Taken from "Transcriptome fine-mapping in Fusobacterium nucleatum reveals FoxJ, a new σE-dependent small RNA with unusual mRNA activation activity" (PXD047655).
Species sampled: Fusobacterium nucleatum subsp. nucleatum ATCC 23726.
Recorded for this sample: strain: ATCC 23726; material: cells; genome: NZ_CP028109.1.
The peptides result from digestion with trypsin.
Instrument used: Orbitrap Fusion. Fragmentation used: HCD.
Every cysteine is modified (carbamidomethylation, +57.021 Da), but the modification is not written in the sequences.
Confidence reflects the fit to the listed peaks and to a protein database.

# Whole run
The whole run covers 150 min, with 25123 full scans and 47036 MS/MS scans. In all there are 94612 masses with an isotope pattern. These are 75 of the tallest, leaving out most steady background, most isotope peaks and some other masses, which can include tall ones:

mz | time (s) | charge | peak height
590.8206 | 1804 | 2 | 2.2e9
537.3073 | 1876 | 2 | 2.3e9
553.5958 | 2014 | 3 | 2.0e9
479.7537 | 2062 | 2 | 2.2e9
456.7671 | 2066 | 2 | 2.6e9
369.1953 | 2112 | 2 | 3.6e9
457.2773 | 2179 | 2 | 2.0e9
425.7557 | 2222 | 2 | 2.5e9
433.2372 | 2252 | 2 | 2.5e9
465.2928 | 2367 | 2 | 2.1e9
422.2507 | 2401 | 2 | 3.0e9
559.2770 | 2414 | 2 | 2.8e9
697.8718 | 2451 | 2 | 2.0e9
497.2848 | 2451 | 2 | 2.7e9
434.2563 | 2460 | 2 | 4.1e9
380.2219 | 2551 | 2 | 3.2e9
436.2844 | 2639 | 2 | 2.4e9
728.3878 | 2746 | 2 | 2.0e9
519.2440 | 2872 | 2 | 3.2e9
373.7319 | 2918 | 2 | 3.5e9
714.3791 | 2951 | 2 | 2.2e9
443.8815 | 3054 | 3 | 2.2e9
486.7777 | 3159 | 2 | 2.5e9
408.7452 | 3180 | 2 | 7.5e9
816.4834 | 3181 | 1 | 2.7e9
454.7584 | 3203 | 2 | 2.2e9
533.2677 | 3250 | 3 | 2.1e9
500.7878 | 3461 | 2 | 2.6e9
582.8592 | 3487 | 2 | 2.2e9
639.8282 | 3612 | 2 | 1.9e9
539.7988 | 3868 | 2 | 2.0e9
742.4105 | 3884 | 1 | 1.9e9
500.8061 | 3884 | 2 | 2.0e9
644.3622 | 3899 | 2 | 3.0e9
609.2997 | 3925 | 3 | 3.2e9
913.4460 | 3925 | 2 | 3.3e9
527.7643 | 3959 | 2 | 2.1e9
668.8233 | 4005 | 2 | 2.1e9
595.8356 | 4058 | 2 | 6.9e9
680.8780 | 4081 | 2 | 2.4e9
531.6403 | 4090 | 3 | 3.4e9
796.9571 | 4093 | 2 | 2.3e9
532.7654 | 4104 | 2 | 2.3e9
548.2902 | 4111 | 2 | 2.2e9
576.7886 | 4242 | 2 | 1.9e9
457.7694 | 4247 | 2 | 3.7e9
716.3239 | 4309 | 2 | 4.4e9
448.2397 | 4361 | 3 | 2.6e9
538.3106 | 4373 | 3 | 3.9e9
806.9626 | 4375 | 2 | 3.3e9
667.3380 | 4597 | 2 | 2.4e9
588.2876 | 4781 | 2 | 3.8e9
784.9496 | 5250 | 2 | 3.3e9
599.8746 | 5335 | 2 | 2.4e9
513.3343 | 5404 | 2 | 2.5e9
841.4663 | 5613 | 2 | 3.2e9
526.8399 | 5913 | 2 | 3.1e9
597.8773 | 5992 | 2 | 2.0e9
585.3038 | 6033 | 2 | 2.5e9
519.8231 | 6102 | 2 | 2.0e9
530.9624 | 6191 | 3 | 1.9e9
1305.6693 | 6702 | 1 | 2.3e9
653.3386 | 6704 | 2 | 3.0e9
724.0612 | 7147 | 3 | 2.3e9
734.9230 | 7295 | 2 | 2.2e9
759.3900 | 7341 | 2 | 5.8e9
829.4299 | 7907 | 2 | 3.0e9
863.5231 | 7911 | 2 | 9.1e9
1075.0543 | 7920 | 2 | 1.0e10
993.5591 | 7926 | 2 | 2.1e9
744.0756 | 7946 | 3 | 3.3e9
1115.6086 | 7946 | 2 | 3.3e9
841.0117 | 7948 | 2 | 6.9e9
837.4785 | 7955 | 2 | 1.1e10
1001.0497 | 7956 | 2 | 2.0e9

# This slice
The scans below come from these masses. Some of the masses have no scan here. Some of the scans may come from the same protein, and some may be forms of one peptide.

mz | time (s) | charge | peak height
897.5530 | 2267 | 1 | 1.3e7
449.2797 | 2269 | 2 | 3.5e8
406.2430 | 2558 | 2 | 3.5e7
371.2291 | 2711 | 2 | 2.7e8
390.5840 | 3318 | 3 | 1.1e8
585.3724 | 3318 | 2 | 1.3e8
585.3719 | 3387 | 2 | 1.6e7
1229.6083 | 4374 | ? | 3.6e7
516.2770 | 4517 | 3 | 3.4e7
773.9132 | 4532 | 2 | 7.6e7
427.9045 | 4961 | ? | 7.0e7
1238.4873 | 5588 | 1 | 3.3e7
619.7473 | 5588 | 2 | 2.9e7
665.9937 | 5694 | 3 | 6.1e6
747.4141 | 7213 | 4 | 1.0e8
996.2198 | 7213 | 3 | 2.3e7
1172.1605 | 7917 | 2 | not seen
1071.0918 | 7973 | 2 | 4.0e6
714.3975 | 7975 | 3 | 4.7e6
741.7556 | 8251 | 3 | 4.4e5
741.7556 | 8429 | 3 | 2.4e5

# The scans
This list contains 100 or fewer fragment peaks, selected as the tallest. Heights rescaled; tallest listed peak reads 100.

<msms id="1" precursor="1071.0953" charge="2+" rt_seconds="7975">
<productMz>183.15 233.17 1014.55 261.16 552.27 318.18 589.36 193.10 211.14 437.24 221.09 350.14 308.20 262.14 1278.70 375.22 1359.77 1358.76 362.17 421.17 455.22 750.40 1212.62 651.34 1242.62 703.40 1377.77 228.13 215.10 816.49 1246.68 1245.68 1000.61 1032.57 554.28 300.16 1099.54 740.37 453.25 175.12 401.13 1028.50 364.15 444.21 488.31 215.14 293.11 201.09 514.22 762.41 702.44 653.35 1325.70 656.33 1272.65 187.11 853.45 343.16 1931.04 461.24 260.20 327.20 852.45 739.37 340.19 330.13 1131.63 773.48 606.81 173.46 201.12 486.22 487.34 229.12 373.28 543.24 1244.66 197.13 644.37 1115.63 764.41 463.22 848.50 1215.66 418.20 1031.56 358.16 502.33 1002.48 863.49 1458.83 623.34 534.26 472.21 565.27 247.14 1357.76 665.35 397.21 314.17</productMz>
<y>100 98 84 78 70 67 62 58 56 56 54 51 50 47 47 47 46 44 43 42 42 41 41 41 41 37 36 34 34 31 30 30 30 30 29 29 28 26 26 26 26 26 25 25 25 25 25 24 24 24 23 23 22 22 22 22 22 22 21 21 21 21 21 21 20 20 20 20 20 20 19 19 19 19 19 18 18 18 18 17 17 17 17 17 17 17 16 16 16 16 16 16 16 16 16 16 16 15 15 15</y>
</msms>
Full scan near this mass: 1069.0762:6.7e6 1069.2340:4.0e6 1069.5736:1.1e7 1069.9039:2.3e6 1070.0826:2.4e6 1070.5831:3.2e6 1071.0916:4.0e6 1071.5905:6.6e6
Best hit: LPPLEDVVYDALINSELIK
Certainty: confident
From: Outer membrane efflux protein (tolC2, D5RFV2)
Fragment assignments: {"a2": 183.15, "b2": 211.14, "y2": 260.20, "internal-DAL": 300.16, "b3": 308.20, "internal-DVV": 314.17, "internal-PLE": 340.19, "internal-YDA": 350.14, "internal-LED": 358.16, "y3": 373.28, "internal-PPLE": 437.24, "internal-INSE": 444.21, "internal-PLED": 455.22, "internal-YDAL": 463.22, "y4": 502.33, "internal-PPLED": 552.27, "internal-PLEDV": 554.28, "y5": 589.36, "internal-PPLEDV": 651.34, "internal-PLEDVV": 653.35, "b6": 665.35, "y6": 703.40, "b7": 764.41, "y7": 816.49, "y15-17^2+": 852.45, "b8": 863.49, "y9": 1000.61, "y18^2+": 1014.55, "y10": 1115.63, "b11": 1212.62, "y11": 1278.70, "b12": 1325.70, "y12-18": 1359.77, "y12": 1377.77, "y13-18": 1458.83, "y17": 1931.04}

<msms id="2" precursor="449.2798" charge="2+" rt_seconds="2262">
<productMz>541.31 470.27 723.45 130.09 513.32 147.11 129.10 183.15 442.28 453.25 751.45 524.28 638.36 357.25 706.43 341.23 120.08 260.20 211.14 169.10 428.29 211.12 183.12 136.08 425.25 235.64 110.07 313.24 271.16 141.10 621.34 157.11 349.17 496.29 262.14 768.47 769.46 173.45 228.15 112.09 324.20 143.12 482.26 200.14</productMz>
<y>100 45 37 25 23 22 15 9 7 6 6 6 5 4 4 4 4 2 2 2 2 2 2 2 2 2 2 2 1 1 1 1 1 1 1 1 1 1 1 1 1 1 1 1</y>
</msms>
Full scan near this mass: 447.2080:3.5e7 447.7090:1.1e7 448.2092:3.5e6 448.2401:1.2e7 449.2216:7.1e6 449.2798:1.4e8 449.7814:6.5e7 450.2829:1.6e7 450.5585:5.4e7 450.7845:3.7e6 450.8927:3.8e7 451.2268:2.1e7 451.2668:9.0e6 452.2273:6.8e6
Best hit: RALEAPIK
Certainty: confident
From: Chaperonin GroEL (groEL, Q8R5X7)
Fragment assignments: {"immonium R-17": 112.09, "y1-18": 129.10, "y1-17": 130.09, "internal-AP-28": 141.10, "y1": 147.11, "internal-AP": 169.10, "internal-PI-28": 183.15, "b2-17": 211.12, "internal-PI": 211.14, "b2": 228.15, "b4^2+": 235.64, "y2": 260.20, "b5^2+": 271.16, "a3": 313.24, "b3-17": 324.20, "b3": 341.23, "y3": 357.25, "y4": 428.29, "a4": 442.28, "b4-17": 453.25, "b4": 470.27, "a5": 513.32, "b5-17": 524.28, "b5": 541.31, "b6-17": 621.34, "b6": 638.36, "a7": 723.45, "b7": 751.45}

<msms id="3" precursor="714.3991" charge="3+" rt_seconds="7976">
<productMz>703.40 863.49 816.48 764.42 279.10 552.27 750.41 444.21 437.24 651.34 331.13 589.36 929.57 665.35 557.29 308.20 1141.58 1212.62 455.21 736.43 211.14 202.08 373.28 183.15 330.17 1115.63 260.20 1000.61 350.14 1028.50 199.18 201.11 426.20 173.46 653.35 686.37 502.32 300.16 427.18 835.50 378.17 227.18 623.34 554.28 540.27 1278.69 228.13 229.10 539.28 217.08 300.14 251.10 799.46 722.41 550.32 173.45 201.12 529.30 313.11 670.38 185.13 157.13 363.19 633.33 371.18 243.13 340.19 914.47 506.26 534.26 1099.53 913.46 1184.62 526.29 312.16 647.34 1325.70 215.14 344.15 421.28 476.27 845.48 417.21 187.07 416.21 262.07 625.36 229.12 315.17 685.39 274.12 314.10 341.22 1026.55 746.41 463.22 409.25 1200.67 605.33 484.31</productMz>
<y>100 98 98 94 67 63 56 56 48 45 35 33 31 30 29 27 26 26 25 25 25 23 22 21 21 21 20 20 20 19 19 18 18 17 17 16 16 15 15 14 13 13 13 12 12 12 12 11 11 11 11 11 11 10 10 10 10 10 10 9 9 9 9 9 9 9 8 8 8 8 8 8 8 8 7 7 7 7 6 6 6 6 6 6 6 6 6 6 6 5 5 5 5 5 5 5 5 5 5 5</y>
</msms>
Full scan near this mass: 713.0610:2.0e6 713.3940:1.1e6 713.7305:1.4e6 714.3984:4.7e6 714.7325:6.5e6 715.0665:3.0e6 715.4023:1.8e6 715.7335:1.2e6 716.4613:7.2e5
Same neutral mass as scan 1, in a different charge state and at about the same time. Shared peaks include that scan's y3, y4, y5, y6, y7, y9, y10 and y11.
Best hit: LPPLEDVVYDALINSELIK
Certainty: confident
From: Outer membrane efflux protein (tolC2, D5RFV2)
Fragment assignments: {"internal-AL-28": 157.13, "a2": 183.15, "internal-AL": 185.13, "internal-DA": 187.07, "internal-LI-28": 199.18, "internal-NS": 202.08, "b2": 211.14, "internal-LE-28": 215.14, "internal-SE": 217.08, "internal-LI": 227.18, "internal-IN": 228.13, "internal-LE": 243.13, "internal-YD-28": 251.10, "y2": 260.20, "internal-YD": 279.10, "internal-DAL": 300.16, "b3": 308.20, "internal-SEL-18": 312.16, "internal-NSE-18": 313.11, "internal-INS": 315.17, "internal-SEL": 330.17, "internal-NSE": 331.13, "internal-PLE": 340.19, "internal-LIN": 341.22, "internal-EDV": 344.15, "internal-YDA": 350.14, "y3": 373.28, "internal-VYD": 378.17, "b4": 421.28, "internal-PPLE": 437.24, "internal-INSE": 444.21, "internal-PLED": 455.21, "internal-YDAL": 463.22, "y4-18": 484.31, "y4": 502.32, "b5": 550.32, "internal-PPLED": 552.27, "internal-PLEDV": 554.28, "y5": 589.36, "b6-18": 647.34, "internal-PPLEDV": 651.34, "internal-PLEDVV": 653.35, "b6": 665.35, "y6-18": 685.39, "y6-17": 686.37, "y6": 703.40, "a7": 736.43, "b7-18": 746.41, "b7": 764.42, "y7-17": 799.46, "y7": 816.48, "a8": 835.50, "b8-18": 845.48, "b8": 863.49, "y8": 929.57, "y9": 1000.61, "b9": 1026.55, "y10": 1115.63, "b10": 1141.58, "a11": 1184.62, "b11": 1212.62, "y11": 1278.69, "b12": 1325.70}

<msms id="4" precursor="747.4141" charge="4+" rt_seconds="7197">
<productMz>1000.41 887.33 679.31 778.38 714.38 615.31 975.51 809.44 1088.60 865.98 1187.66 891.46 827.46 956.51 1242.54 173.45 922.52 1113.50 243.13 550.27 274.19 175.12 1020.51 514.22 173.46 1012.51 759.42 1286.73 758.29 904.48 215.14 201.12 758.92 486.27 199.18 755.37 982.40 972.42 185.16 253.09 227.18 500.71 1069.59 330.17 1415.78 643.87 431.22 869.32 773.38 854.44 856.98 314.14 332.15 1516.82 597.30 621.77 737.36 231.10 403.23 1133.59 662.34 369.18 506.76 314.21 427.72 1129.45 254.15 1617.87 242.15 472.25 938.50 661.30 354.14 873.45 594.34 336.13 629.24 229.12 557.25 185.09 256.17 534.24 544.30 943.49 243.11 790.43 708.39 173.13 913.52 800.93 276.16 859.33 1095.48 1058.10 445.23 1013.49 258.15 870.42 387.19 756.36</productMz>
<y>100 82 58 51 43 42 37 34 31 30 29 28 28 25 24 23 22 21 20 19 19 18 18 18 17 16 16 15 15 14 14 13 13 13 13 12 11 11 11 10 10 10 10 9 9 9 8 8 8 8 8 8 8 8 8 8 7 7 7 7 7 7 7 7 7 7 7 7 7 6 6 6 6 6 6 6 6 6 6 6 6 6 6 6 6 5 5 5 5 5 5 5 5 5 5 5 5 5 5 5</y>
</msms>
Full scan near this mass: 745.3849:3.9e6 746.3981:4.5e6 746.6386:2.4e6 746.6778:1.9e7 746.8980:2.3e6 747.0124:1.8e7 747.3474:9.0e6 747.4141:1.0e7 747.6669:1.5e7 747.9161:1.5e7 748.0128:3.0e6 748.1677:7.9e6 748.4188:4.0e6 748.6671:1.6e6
Best hit: AAIQNSTSVASLLLTTEVVIANKKEEEK
Certainty: confident
From: Chaperonin GroEL (groEL, Q8R5X7)
Fragment assignments: {"b3": 256.17, "y2-18": 258.15, "y2": 276.16, "internal-TTE-18": 314.14, "internal-SLL": 314.21, "internal-TEV": 330.17, "internal-TTE": 332.15, "y3-18": 387.19, "internal-TTEV": 431.22, "internal-LTTE": 445.23, "y4": 534.24, "y10^2+": 594.34, "y11^2+": 643.87, "y5": 662.34, "y12^2+": 708.39, "b8-18": 755.37, "y13^2+": 758.92, "y13^2+ isotope": 759.42, "b8": 773.38, "y6": 790.43, "y14-17^2+": 800.93, "y14^2+": 809.44, "b9-18": 854.44, "y15-18^2+": 856.98, "y15^2+": 865.98, "y7": 904.48, "y16-18^2+": 913.52, "y16^2+": 922.52, "b10": 943.49, "y8": 975.51, "b11-18": 1012.51, "b11-17": 1013.49, "y19^2+": 1058.10, "y9": 1088.60, "y10": 1187.66, "y11": 1286.73, "y12": 1415.78, "y13": 1516.82, "y14": 1617.87}

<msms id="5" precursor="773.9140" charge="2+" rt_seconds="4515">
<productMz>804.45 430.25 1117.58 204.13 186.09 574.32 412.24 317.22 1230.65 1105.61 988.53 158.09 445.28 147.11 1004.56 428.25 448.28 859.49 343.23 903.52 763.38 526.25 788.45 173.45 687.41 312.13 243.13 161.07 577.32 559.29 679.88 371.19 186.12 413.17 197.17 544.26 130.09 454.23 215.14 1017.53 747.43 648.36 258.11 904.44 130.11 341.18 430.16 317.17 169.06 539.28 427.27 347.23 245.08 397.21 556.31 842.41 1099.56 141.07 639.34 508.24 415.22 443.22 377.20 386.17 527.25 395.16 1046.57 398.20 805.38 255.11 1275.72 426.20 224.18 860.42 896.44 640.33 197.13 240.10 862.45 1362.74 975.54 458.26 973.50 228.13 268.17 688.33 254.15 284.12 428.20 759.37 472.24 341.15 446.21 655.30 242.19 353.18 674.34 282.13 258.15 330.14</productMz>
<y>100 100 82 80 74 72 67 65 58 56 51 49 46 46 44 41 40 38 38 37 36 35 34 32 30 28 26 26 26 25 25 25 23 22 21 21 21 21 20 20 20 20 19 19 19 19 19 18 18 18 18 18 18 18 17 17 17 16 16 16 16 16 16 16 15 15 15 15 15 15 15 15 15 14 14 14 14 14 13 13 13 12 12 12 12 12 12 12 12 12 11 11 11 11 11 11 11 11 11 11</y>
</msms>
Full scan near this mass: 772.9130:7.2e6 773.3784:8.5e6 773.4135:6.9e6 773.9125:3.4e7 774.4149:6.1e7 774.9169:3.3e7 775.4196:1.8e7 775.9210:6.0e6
Best hit: GMKLEEATIEQLGK
Certainty: confident
From: Chaperonin GroEL (groEL, Q8R5X7)
Fragment assignments: {"y1-17": 130.09, "y1": 147.11, "a2": 161.07, "y2-18": 186.12, "y2": 204.13, "b3": 317.17, "y3": 317.22, "internal-IEQ-18": 353.18, "internal-IEQ": 371.19, "b4-18": 412.24, "internal-EATI": 415.22, "y4-18": 427.27, "y4-17": 428.25, "b4": 430.25, "y4": 445.28, "internal-TIEQ": 472.24, "y5-18": 556.31, "b5": 559.29, "y5": 574.32, "y12^2+": 679.88, "y6": 687.41, "b6": 688.33, "b7": 759.37, "y7": 788.45, "b8-18": 842.41, "y8": 859.49, "b8": 860.42, "b9": 973.50, "y9": 988.53, "y10-18": 1099.56, "y10": 1117.58, "y11": 1230.65}
Apparently also in the isolation window: NASGLTTVGGIETSIK/2 at m/z 774.42, with b2 186.09, b4 330.14, y3 347.23, y4 448.28, y5 577.32, y7 747.43, y8 804.45, y9 903.52, y10 1004.56, y11 1105.61, y13 1275.72, y14 1362.74

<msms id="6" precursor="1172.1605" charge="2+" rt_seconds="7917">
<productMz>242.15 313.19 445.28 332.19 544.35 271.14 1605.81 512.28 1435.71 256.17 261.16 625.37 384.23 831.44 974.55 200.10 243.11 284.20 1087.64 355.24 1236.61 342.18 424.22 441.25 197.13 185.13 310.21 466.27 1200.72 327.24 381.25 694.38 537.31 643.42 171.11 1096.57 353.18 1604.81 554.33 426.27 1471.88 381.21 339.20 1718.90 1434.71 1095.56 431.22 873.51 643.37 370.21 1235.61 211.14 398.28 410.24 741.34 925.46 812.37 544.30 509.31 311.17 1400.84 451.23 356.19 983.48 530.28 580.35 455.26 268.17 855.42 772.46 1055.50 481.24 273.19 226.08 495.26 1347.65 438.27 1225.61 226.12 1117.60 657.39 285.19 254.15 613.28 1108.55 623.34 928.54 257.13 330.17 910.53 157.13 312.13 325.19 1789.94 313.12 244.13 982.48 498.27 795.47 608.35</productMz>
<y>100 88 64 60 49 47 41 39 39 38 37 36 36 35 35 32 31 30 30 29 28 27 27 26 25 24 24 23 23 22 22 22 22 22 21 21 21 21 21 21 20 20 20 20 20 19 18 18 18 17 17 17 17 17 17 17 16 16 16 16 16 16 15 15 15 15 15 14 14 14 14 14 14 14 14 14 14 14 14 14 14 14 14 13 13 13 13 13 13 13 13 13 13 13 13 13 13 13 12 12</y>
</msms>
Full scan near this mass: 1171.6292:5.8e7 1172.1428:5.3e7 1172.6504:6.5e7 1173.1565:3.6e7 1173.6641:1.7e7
Compared with scan 4, the neutral mass is about 643.32 Da lighter. The peaks in common include scan 4's b3. Shifted by that mass: scan 4's y7 to 261.16 (y2 here), y8 to 332.19 (y3 here), y9 to 445.28 (y4 here), y10 to 544.35 (y5 here), y11 to 643.42 (y6 here).
Best hit: AAIQNSTSVASLLLTTEVVIANK
Certainty: confident
From: Chaperonin GroEL (groEL, Q8R5X7)
Fragment assignments: {"y2-17": 244.13, "b3": 256.17, "y2": 261.16, "internal-AIQ": 313.19, "internal-TEV": 330.17, "y3": 332.19, "internal-IQN": 356.19, "b4": 384.23, "internal-TTEV": 431.22, "y4": 445.28, "b5-17": 481.24, "b5": 498.27, "y5": 544.35, "y6": 643.42, "y7": 772.46, "y8": 873.51, "y9": 974.55, "y10": 1087.64, "y11": 1200.72, "y13": 1400.84, "y14": 1471.88}
Apparently also in the isolation window: IGIAAQALGIAQGAFEHALEYAK/2 at m/z 1171.63, with b2 171.11, b3 284.20, b4 355.24, y3 381.21, b5 426.27, b6 554.33, y5 623.34, b7 625.37, y6 694.38, b9 795.47, y7 831.44, y11 1235.61, y13 1434.71, y15 1604.81

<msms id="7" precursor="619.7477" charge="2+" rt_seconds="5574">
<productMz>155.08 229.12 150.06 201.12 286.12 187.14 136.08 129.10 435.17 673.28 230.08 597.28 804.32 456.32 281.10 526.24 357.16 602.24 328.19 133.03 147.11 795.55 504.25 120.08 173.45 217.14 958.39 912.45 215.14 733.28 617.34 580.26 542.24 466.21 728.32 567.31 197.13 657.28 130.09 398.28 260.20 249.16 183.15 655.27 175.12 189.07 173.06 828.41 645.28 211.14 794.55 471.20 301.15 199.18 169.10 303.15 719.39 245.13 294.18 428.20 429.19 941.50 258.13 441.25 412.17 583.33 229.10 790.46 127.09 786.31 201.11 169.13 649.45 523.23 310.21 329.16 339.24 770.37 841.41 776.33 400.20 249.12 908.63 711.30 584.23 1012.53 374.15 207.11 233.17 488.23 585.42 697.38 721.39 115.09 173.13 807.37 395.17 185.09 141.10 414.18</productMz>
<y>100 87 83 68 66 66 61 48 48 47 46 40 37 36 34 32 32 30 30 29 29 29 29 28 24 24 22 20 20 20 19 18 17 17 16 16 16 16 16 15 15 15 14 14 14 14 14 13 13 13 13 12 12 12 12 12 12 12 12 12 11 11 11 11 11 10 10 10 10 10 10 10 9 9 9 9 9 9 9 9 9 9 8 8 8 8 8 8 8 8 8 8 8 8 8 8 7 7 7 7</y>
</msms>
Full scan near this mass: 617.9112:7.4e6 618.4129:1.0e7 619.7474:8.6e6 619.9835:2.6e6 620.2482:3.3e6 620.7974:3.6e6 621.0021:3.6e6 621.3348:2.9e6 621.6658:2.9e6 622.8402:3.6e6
Best hit: APMGAGGMMPGMM
Certainty: confident
From: Chaperonin GroEL (groEL, Q8R5X7)
Fragment assignments: {"a2": 141.10, "y1": 150.06, "b2": 169.10, "y2": 281.10, "a4": 329.16, "b4": 357.16, "a5": 400.20, "b5": 428.20, "y4": 435.17, "b7": 542.24, "a8": 645.28, "b8-18": 655.27, "b8": 673.28, "a9": 776.33, "b9-18": 786.31, "b9": 804.32, "b11": 958.39}

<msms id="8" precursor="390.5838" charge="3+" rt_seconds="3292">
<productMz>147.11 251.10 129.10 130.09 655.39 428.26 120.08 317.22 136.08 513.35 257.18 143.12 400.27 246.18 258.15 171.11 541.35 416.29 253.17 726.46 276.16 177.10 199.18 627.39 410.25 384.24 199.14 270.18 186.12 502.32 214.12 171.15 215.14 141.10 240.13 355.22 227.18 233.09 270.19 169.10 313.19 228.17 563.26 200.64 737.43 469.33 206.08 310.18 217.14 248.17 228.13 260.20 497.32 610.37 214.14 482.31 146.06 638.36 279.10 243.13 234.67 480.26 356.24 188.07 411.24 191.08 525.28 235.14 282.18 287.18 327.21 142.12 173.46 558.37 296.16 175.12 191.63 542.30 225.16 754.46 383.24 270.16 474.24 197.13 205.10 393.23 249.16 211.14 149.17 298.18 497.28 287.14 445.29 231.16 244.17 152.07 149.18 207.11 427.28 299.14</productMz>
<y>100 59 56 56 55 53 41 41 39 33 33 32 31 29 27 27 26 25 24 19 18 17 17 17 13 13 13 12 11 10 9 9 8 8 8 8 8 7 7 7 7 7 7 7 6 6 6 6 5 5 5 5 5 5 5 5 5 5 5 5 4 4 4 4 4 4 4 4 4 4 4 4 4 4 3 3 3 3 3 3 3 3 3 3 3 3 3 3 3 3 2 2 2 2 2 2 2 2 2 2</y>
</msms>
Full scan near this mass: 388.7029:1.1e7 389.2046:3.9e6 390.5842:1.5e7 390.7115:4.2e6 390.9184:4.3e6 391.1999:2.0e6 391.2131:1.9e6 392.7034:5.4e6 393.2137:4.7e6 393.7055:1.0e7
Best hit: LRGTLNVVAVK
Certainty: confident
From: Chaperonin GroEL (groEL, Q8R5X7)
Fragment assignments: {"y1-18": 129.10, "y1-17": 130.09, "y1": 147.11, "y2-18": 228.17, "y2": 246.18, "b2-17": 253.17, "internal-VVA": 270.18, "b2": 270.19, "internal-NVV": 313.19, "y3": 317.22, "b3": 327.21, "a4": 400.27, "b4-18": 410.25, "b4-17": 411.24, "y4": 416.29, "b4": 428.26, "a5": 513.35, "b5": 541.35, "a6": 627.39, "b6-17": 638.36, "b6": 655.39, "a7": 726.46, "b7-17": 737.43, "b7": 754.46}

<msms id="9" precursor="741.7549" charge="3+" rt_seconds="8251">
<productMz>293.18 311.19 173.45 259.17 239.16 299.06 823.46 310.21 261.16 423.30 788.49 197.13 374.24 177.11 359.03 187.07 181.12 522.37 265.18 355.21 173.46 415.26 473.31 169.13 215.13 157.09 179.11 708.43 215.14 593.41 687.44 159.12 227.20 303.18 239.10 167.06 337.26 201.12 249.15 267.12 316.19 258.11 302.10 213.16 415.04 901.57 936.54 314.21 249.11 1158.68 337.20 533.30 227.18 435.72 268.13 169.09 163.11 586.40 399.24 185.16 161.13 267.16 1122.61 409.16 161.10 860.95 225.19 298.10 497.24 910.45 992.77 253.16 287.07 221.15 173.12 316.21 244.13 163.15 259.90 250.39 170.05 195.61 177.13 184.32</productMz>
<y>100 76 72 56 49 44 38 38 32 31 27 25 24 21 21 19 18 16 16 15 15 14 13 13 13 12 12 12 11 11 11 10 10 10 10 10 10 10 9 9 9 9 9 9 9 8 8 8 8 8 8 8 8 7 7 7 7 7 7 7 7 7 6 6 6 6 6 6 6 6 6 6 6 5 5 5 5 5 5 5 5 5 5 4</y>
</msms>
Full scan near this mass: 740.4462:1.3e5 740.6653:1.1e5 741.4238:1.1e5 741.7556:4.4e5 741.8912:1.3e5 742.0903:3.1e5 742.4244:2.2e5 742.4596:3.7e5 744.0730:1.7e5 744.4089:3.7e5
Best hit: PVLIVADDIEGEALTTLVINK
Certainty: confident
From: Chaperonin GroEL (groEL, Q8R5X7)
Fragment assignments: {"a2": 169.13, "b2": 197.13, "y2-17": 244.13, "internal-GEA": 258.11, "y2": 261.16, "internal-ADD": 302.10, "b3": 310.21, "internal-TLV": 314.21, "internal-LTT": 316.19, "y3": 374.24, "internal-TTLV": 415.26, "b4": 423.30, "y4": 473.31, "b5": 522.37, "y5": 586.40, "b6": 593.41, "y6": 687.44, "b7": 708.43, "y7": 788.49, "b8": 823.46, "y8": 901.57, "b9": 936.54, "b11": 1122.61, "y11": 1158.68}

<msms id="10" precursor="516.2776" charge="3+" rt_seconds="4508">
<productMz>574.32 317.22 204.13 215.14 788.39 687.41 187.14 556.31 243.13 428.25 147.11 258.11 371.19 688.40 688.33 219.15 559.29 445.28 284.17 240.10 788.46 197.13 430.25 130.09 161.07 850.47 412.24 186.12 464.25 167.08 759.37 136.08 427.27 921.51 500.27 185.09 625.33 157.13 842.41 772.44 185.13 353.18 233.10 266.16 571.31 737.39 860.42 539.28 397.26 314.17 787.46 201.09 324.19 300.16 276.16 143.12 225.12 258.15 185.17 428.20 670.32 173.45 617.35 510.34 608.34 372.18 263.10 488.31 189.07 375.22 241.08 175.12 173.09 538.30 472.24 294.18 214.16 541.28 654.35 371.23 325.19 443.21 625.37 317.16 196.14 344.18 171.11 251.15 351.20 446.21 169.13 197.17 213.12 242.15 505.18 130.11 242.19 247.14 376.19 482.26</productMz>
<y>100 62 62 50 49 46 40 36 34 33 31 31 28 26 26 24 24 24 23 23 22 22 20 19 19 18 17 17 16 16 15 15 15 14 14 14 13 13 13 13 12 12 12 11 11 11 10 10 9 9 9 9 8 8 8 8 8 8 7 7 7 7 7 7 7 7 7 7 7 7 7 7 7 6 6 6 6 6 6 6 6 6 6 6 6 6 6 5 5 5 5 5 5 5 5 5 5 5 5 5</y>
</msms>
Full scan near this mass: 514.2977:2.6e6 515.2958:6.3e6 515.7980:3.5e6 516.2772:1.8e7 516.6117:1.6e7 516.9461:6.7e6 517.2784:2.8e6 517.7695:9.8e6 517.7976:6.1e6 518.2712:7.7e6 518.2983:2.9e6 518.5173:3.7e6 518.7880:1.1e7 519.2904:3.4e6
Same neutral mass as scan 5, in a different charge state and at about the same time. Recurring here: that scan's b8, y1, y2, y3, y4, y5, y6 and y7.
Best hit: GMKLEEATIEQLGK
Certainty: confident
From: Chaperonin GroEL (groEL, Q8R5X7)
Fragment assignments: {"y1-17": 130.09, "y1": 147.11, "a2": 161.07, "y2-18": 186.12, "b2": 189.07, "y2": 204.13, "b3": 317.16, "y3": 317.22, "internal-TIE": 344.18, "internal-IEQ-18": 353.18, "internal-IEQ": 371.19, "internal-KLE": 371.23, "internal-LEE": 372.18, "b4-18": 412.24, "y4-18": 427.27, "y4-17": 428.25, "b4": 430.25, "internal-LEEA": 443.21, "y4": 445.28, "internal-TIEQ": 472.24, "internal-KLEE": 500.27, "b5-18": 541.28, "y5-18": 556.31, "b5": 559.29, "y5": 574.32, "b6-18": 670.32, "y6": 687.41, "b6": 688.33, "b7": 759.37, "y7": 788.46, "b8-18": 842.41, "b8": 860.42}

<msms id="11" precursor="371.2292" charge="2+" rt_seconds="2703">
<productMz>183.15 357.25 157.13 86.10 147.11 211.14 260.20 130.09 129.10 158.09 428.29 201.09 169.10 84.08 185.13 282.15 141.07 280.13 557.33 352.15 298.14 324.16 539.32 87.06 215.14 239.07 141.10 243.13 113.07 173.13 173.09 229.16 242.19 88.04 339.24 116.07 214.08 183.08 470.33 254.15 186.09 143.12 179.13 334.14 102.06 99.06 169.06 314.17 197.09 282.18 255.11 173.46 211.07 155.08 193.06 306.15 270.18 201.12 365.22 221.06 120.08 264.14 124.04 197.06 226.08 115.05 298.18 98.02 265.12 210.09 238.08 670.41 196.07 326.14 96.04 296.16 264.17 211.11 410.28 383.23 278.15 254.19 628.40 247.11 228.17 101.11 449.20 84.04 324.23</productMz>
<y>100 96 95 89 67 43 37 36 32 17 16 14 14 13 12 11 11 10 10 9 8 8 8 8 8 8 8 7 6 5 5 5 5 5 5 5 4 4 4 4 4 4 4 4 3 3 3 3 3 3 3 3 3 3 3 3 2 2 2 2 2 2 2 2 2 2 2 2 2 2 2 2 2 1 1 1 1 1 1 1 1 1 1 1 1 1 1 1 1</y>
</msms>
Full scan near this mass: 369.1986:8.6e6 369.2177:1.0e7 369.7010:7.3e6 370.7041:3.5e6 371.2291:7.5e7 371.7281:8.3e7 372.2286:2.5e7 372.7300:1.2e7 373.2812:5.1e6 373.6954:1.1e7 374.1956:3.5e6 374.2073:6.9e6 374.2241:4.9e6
Against scan 2, this peptide measures about 156.10 Da lighter. Shared peaks include that scan's y1, y2, y3 and y4. Moved by the same mass: scan 2's b3 to 185.13 (b2 here), b4 to 314.17 (b3 here).
Best hit: ALEAPIK
Certainty: confident
From: Chaperonin GroEL (groEL, Q8R5X7)
Fragment assignments: {"immonium E-18": 84.04, "immonium K-17": 84.08, "immonium L/I": 86.10, "immonium K": 101.11, "immonium E": 102.06, "y1-18": 129.10, "y1-17": 130.09, "internal-AP-28": 141.10, "y1": 147.11, "a2": 157.13, "internal-AP": 169.10, "internal-EA-28": 173.09, "internal-EA-18": 183.08, "internal-PI-28": 183.15, "b2": 185.13, "internal-EA": 201.09, "internal-PI": 211.14, "internal-LE-28": 215.14, "y2-18": 242.19, "internal-LE": 243.13, "y2": 260.20, "internal-EAP-18": 280.13, "internal-API": 282.18, "b3-18": 296.16, "internal-EAP": 298.14, "b3": 314.17, "y3-18": 339.24, "y3": 357.25, "y4-18": 410.28, "y4": 428.29, "y5-18": 539.32, "y5": 557.33, "y6": 670.41}

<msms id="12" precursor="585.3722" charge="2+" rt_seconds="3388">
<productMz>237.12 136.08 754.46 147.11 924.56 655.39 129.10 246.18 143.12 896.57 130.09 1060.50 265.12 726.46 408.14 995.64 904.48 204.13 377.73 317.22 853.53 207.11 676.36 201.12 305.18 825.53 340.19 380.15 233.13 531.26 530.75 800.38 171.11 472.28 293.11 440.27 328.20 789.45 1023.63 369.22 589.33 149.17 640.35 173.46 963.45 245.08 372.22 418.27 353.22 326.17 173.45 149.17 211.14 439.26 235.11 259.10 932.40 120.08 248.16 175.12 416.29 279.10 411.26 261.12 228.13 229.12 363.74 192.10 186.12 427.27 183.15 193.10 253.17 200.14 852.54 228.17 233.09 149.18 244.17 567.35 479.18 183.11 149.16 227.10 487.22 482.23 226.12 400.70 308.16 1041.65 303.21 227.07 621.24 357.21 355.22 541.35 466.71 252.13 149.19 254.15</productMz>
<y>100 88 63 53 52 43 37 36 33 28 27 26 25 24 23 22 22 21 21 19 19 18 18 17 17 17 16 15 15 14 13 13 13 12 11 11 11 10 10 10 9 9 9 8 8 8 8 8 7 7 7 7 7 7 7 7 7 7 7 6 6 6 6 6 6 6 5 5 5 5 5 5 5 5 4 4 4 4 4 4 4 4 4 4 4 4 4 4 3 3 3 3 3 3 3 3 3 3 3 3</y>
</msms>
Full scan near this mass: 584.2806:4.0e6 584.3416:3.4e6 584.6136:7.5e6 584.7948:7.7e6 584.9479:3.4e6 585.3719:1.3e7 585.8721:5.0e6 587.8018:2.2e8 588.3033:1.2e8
The same neutral mass as scan 8, at another charge, but 2 min later. Shared peaks include that scan's b5, b6, b7, y1, y2, y3 and y4.
Best hit: LRGTLNVVAVK
Certainty: confident
From: Chaperonin GroEL (groEL, Q8R5X7)
Fragment assignments: {"y1-18": 129.10, "y1-17": 130.09, "y1": 147.11, "y2-18": 228.17, "y2": 246.18, "b2-17": 253.17, "y3": 317.22, "b6^2+": 328.20, "b7-17^2+": 369.22, "b7^2+": 377.73, "y4": 416.29, "b8^2+": 427.27, "b5": 541.35, "b6": 655.39, "a7": 726.46, "b7": 754.46, "a8": 825.53, "b8": 853.53, "a9": 896.57, "b9": 924.56, "a10": 995.64, "b10": 1023.63}
Apparently also in the isolation window: VAYEDIPYCAEHRK/3 at m/z 584.28, with b2 171.11, y2 303.21, y3 440.27, y5 640.35, y6 800.38, y7 963.45, y8 1060.50

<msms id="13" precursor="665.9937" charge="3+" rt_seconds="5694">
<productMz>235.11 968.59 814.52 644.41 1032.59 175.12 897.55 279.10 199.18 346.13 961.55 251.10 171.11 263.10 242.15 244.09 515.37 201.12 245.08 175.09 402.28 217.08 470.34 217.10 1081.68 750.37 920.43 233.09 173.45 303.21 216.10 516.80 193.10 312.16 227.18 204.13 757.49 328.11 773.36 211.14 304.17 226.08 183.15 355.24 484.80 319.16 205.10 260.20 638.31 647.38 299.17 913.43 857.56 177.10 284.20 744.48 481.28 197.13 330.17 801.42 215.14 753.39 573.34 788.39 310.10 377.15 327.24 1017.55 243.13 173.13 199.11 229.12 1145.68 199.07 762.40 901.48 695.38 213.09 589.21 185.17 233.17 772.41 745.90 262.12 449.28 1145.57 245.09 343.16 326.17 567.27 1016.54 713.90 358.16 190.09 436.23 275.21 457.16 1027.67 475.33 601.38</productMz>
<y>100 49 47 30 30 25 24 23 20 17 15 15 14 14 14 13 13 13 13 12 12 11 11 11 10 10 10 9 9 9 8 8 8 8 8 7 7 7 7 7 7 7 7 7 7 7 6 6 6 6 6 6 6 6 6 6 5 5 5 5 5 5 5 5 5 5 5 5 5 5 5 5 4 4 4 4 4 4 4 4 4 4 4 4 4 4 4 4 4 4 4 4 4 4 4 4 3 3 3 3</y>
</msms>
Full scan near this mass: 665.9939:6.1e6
Best hit: DFNETDEIAM(ox)GIEIVKR
Certainty: confident
From: Chaperonin GroEL (groEL, Q8R5X7)
Fragment assignments: {"y1": 175.12, "a2": 235.11, "b2-18": 245.09, "b2": 263.10, "y2": 303.21, "internal-ETD-18": 328.11, "internal-ETD": 346.13, "internal-DEI": 358.16, "b3": 377.15, "y3": 402.28, "y8-64^2+": 449.28, "y8^2+": 481.28, "y9-64^2+": 484.80, "y4": 515.37, "y9^2+": 516.80, "y10^2+": 573.34, "y5": 644.41, "y12^2+": 695.38, "y13-64^2+": 713.90, "y13^2+": 745.90, "y6": 757.49, "y14-18^2+": 801.42, "y7": 814.52, "y8-64": 897.55, "y8": 961.55, "y9-64": 968.59, "y9": 1032.59, "y10-64": 1081.68, "y10": 1145.68}

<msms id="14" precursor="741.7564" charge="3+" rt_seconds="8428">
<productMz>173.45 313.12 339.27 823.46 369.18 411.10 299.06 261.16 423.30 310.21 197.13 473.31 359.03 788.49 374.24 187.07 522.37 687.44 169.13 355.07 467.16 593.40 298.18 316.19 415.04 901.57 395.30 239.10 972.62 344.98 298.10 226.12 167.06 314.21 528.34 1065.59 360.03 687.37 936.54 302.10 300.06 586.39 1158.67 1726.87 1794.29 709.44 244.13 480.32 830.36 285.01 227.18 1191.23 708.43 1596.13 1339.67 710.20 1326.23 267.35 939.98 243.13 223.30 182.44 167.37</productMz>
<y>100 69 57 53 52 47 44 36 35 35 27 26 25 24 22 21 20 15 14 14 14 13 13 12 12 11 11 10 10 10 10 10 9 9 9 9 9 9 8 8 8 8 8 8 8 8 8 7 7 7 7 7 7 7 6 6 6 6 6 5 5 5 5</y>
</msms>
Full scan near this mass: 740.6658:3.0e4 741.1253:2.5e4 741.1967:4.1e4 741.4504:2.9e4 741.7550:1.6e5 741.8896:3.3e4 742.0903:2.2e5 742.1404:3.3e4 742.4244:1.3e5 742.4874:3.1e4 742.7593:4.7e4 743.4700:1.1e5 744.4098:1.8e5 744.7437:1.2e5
Same precursor as scan 9, but 3 min later. Shared peaks include that scan's y2, y3, y4, y5, y6, y7, y8 and y11.
Best hit: PVLIVADDIEGEALTTLVINK
Certainty: confident
From: Chaperonin GroEL (groEL, Q8R5X7)
Fragment assignments: {"a2": 169.13, "b2": 197.13, "y2-17": 244.13, "y2": 261.16, "internal-LTT-18": 298.18, "internal-ADD": 302.10, "b3": 310.21, "internal-TLV": 314.21, "internal-LTT": 316.19, "y3": 374.24, "a4": 395.30, "b4": 423.30, "y4": 473.31, "b5": 522.37, "y5": 586.39, "b6": 593.40, "y6": 687.44, "b7": 708.43, "y7": 788.49, "b8": 823.46, "y8": 901.57, "b9": 936.54, "y9": 972.62, "b10": 1065.59, "y11": 1158.67}

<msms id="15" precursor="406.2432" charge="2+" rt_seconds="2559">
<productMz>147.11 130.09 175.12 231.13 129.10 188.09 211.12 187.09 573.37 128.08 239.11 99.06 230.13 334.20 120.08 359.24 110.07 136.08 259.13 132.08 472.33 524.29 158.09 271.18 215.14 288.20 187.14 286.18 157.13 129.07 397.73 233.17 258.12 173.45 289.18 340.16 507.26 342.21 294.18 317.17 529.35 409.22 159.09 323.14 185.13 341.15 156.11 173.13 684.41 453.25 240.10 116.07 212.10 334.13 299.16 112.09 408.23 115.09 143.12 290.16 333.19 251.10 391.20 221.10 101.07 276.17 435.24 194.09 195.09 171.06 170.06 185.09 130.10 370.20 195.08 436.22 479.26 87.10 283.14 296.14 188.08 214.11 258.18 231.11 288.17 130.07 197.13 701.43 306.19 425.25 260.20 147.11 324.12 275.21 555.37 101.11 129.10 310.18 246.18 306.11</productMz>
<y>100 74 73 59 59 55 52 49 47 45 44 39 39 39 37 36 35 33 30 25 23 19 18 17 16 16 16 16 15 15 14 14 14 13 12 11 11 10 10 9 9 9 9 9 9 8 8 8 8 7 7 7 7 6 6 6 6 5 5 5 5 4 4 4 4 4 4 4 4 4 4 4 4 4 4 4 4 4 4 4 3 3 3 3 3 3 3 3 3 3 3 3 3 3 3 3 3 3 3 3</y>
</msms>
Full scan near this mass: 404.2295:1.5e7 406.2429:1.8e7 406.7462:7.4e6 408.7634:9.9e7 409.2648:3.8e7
Best hit: unidentified

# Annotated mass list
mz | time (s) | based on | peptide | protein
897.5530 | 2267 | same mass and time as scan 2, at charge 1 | RALEAPIK | groEL
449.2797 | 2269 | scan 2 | RALEAPIK | groEL
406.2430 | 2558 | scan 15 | unassigned | -
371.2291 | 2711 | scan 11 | ALEAPIK | groEL
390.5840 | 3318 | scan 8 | LRGTLNVVAVK | groEL
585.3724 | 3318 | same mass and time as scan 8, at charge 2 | LRGTLNVVAVK | groEL
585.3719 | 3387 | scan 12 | LRGTLNVVAVK | groEL
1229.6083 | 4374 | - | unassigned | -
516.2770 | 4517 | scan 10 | GMKLEEATIEQLGK | groEL
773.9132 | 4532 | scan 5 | GMKLEEATIEQLGK | groEL
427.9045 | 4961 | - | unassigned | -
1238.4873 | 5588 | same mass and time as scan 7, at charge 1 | APMGAGGMMPGMM | groEL
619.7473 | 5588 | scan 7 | APMGAGGMMPGMM | groEL
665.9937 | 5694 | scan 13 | DFNETDEIAM(ox)GIEIVKR | groEL
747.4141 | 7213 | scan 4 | AAIQNSTSVASLLLTTEVVIANKKEEEK | groEL
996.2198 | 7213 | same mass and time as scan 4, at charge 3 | AAIQNSTSVASLLLTTEVVIANKKEEEK | groEL
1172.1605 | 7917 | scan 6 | AAIQNSTSVASLLLTTEVVIANK | groEL
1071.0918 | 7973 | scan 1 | LPPLEDVVYDALINSELIK | tolC2
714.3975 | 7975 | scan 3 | LPPLEDVVYDALINSELIK | tolC2
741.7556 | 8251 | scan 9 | PVLIVADDIEGEALTTLVINK | groEL
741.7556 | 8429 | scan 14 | PVLIVADDIEGEALTTLVINK | groEL

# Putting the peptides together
- Scans 2, 4, 5, 6, 7, 8, 9, 10, 11, 12, 13 and 14: 9 peptides of Chaperonin GroEL (groEL, Q8R5X7). These scans cover residues 244-275, 304-317, 426-449 and 499-539 of its 539 residues.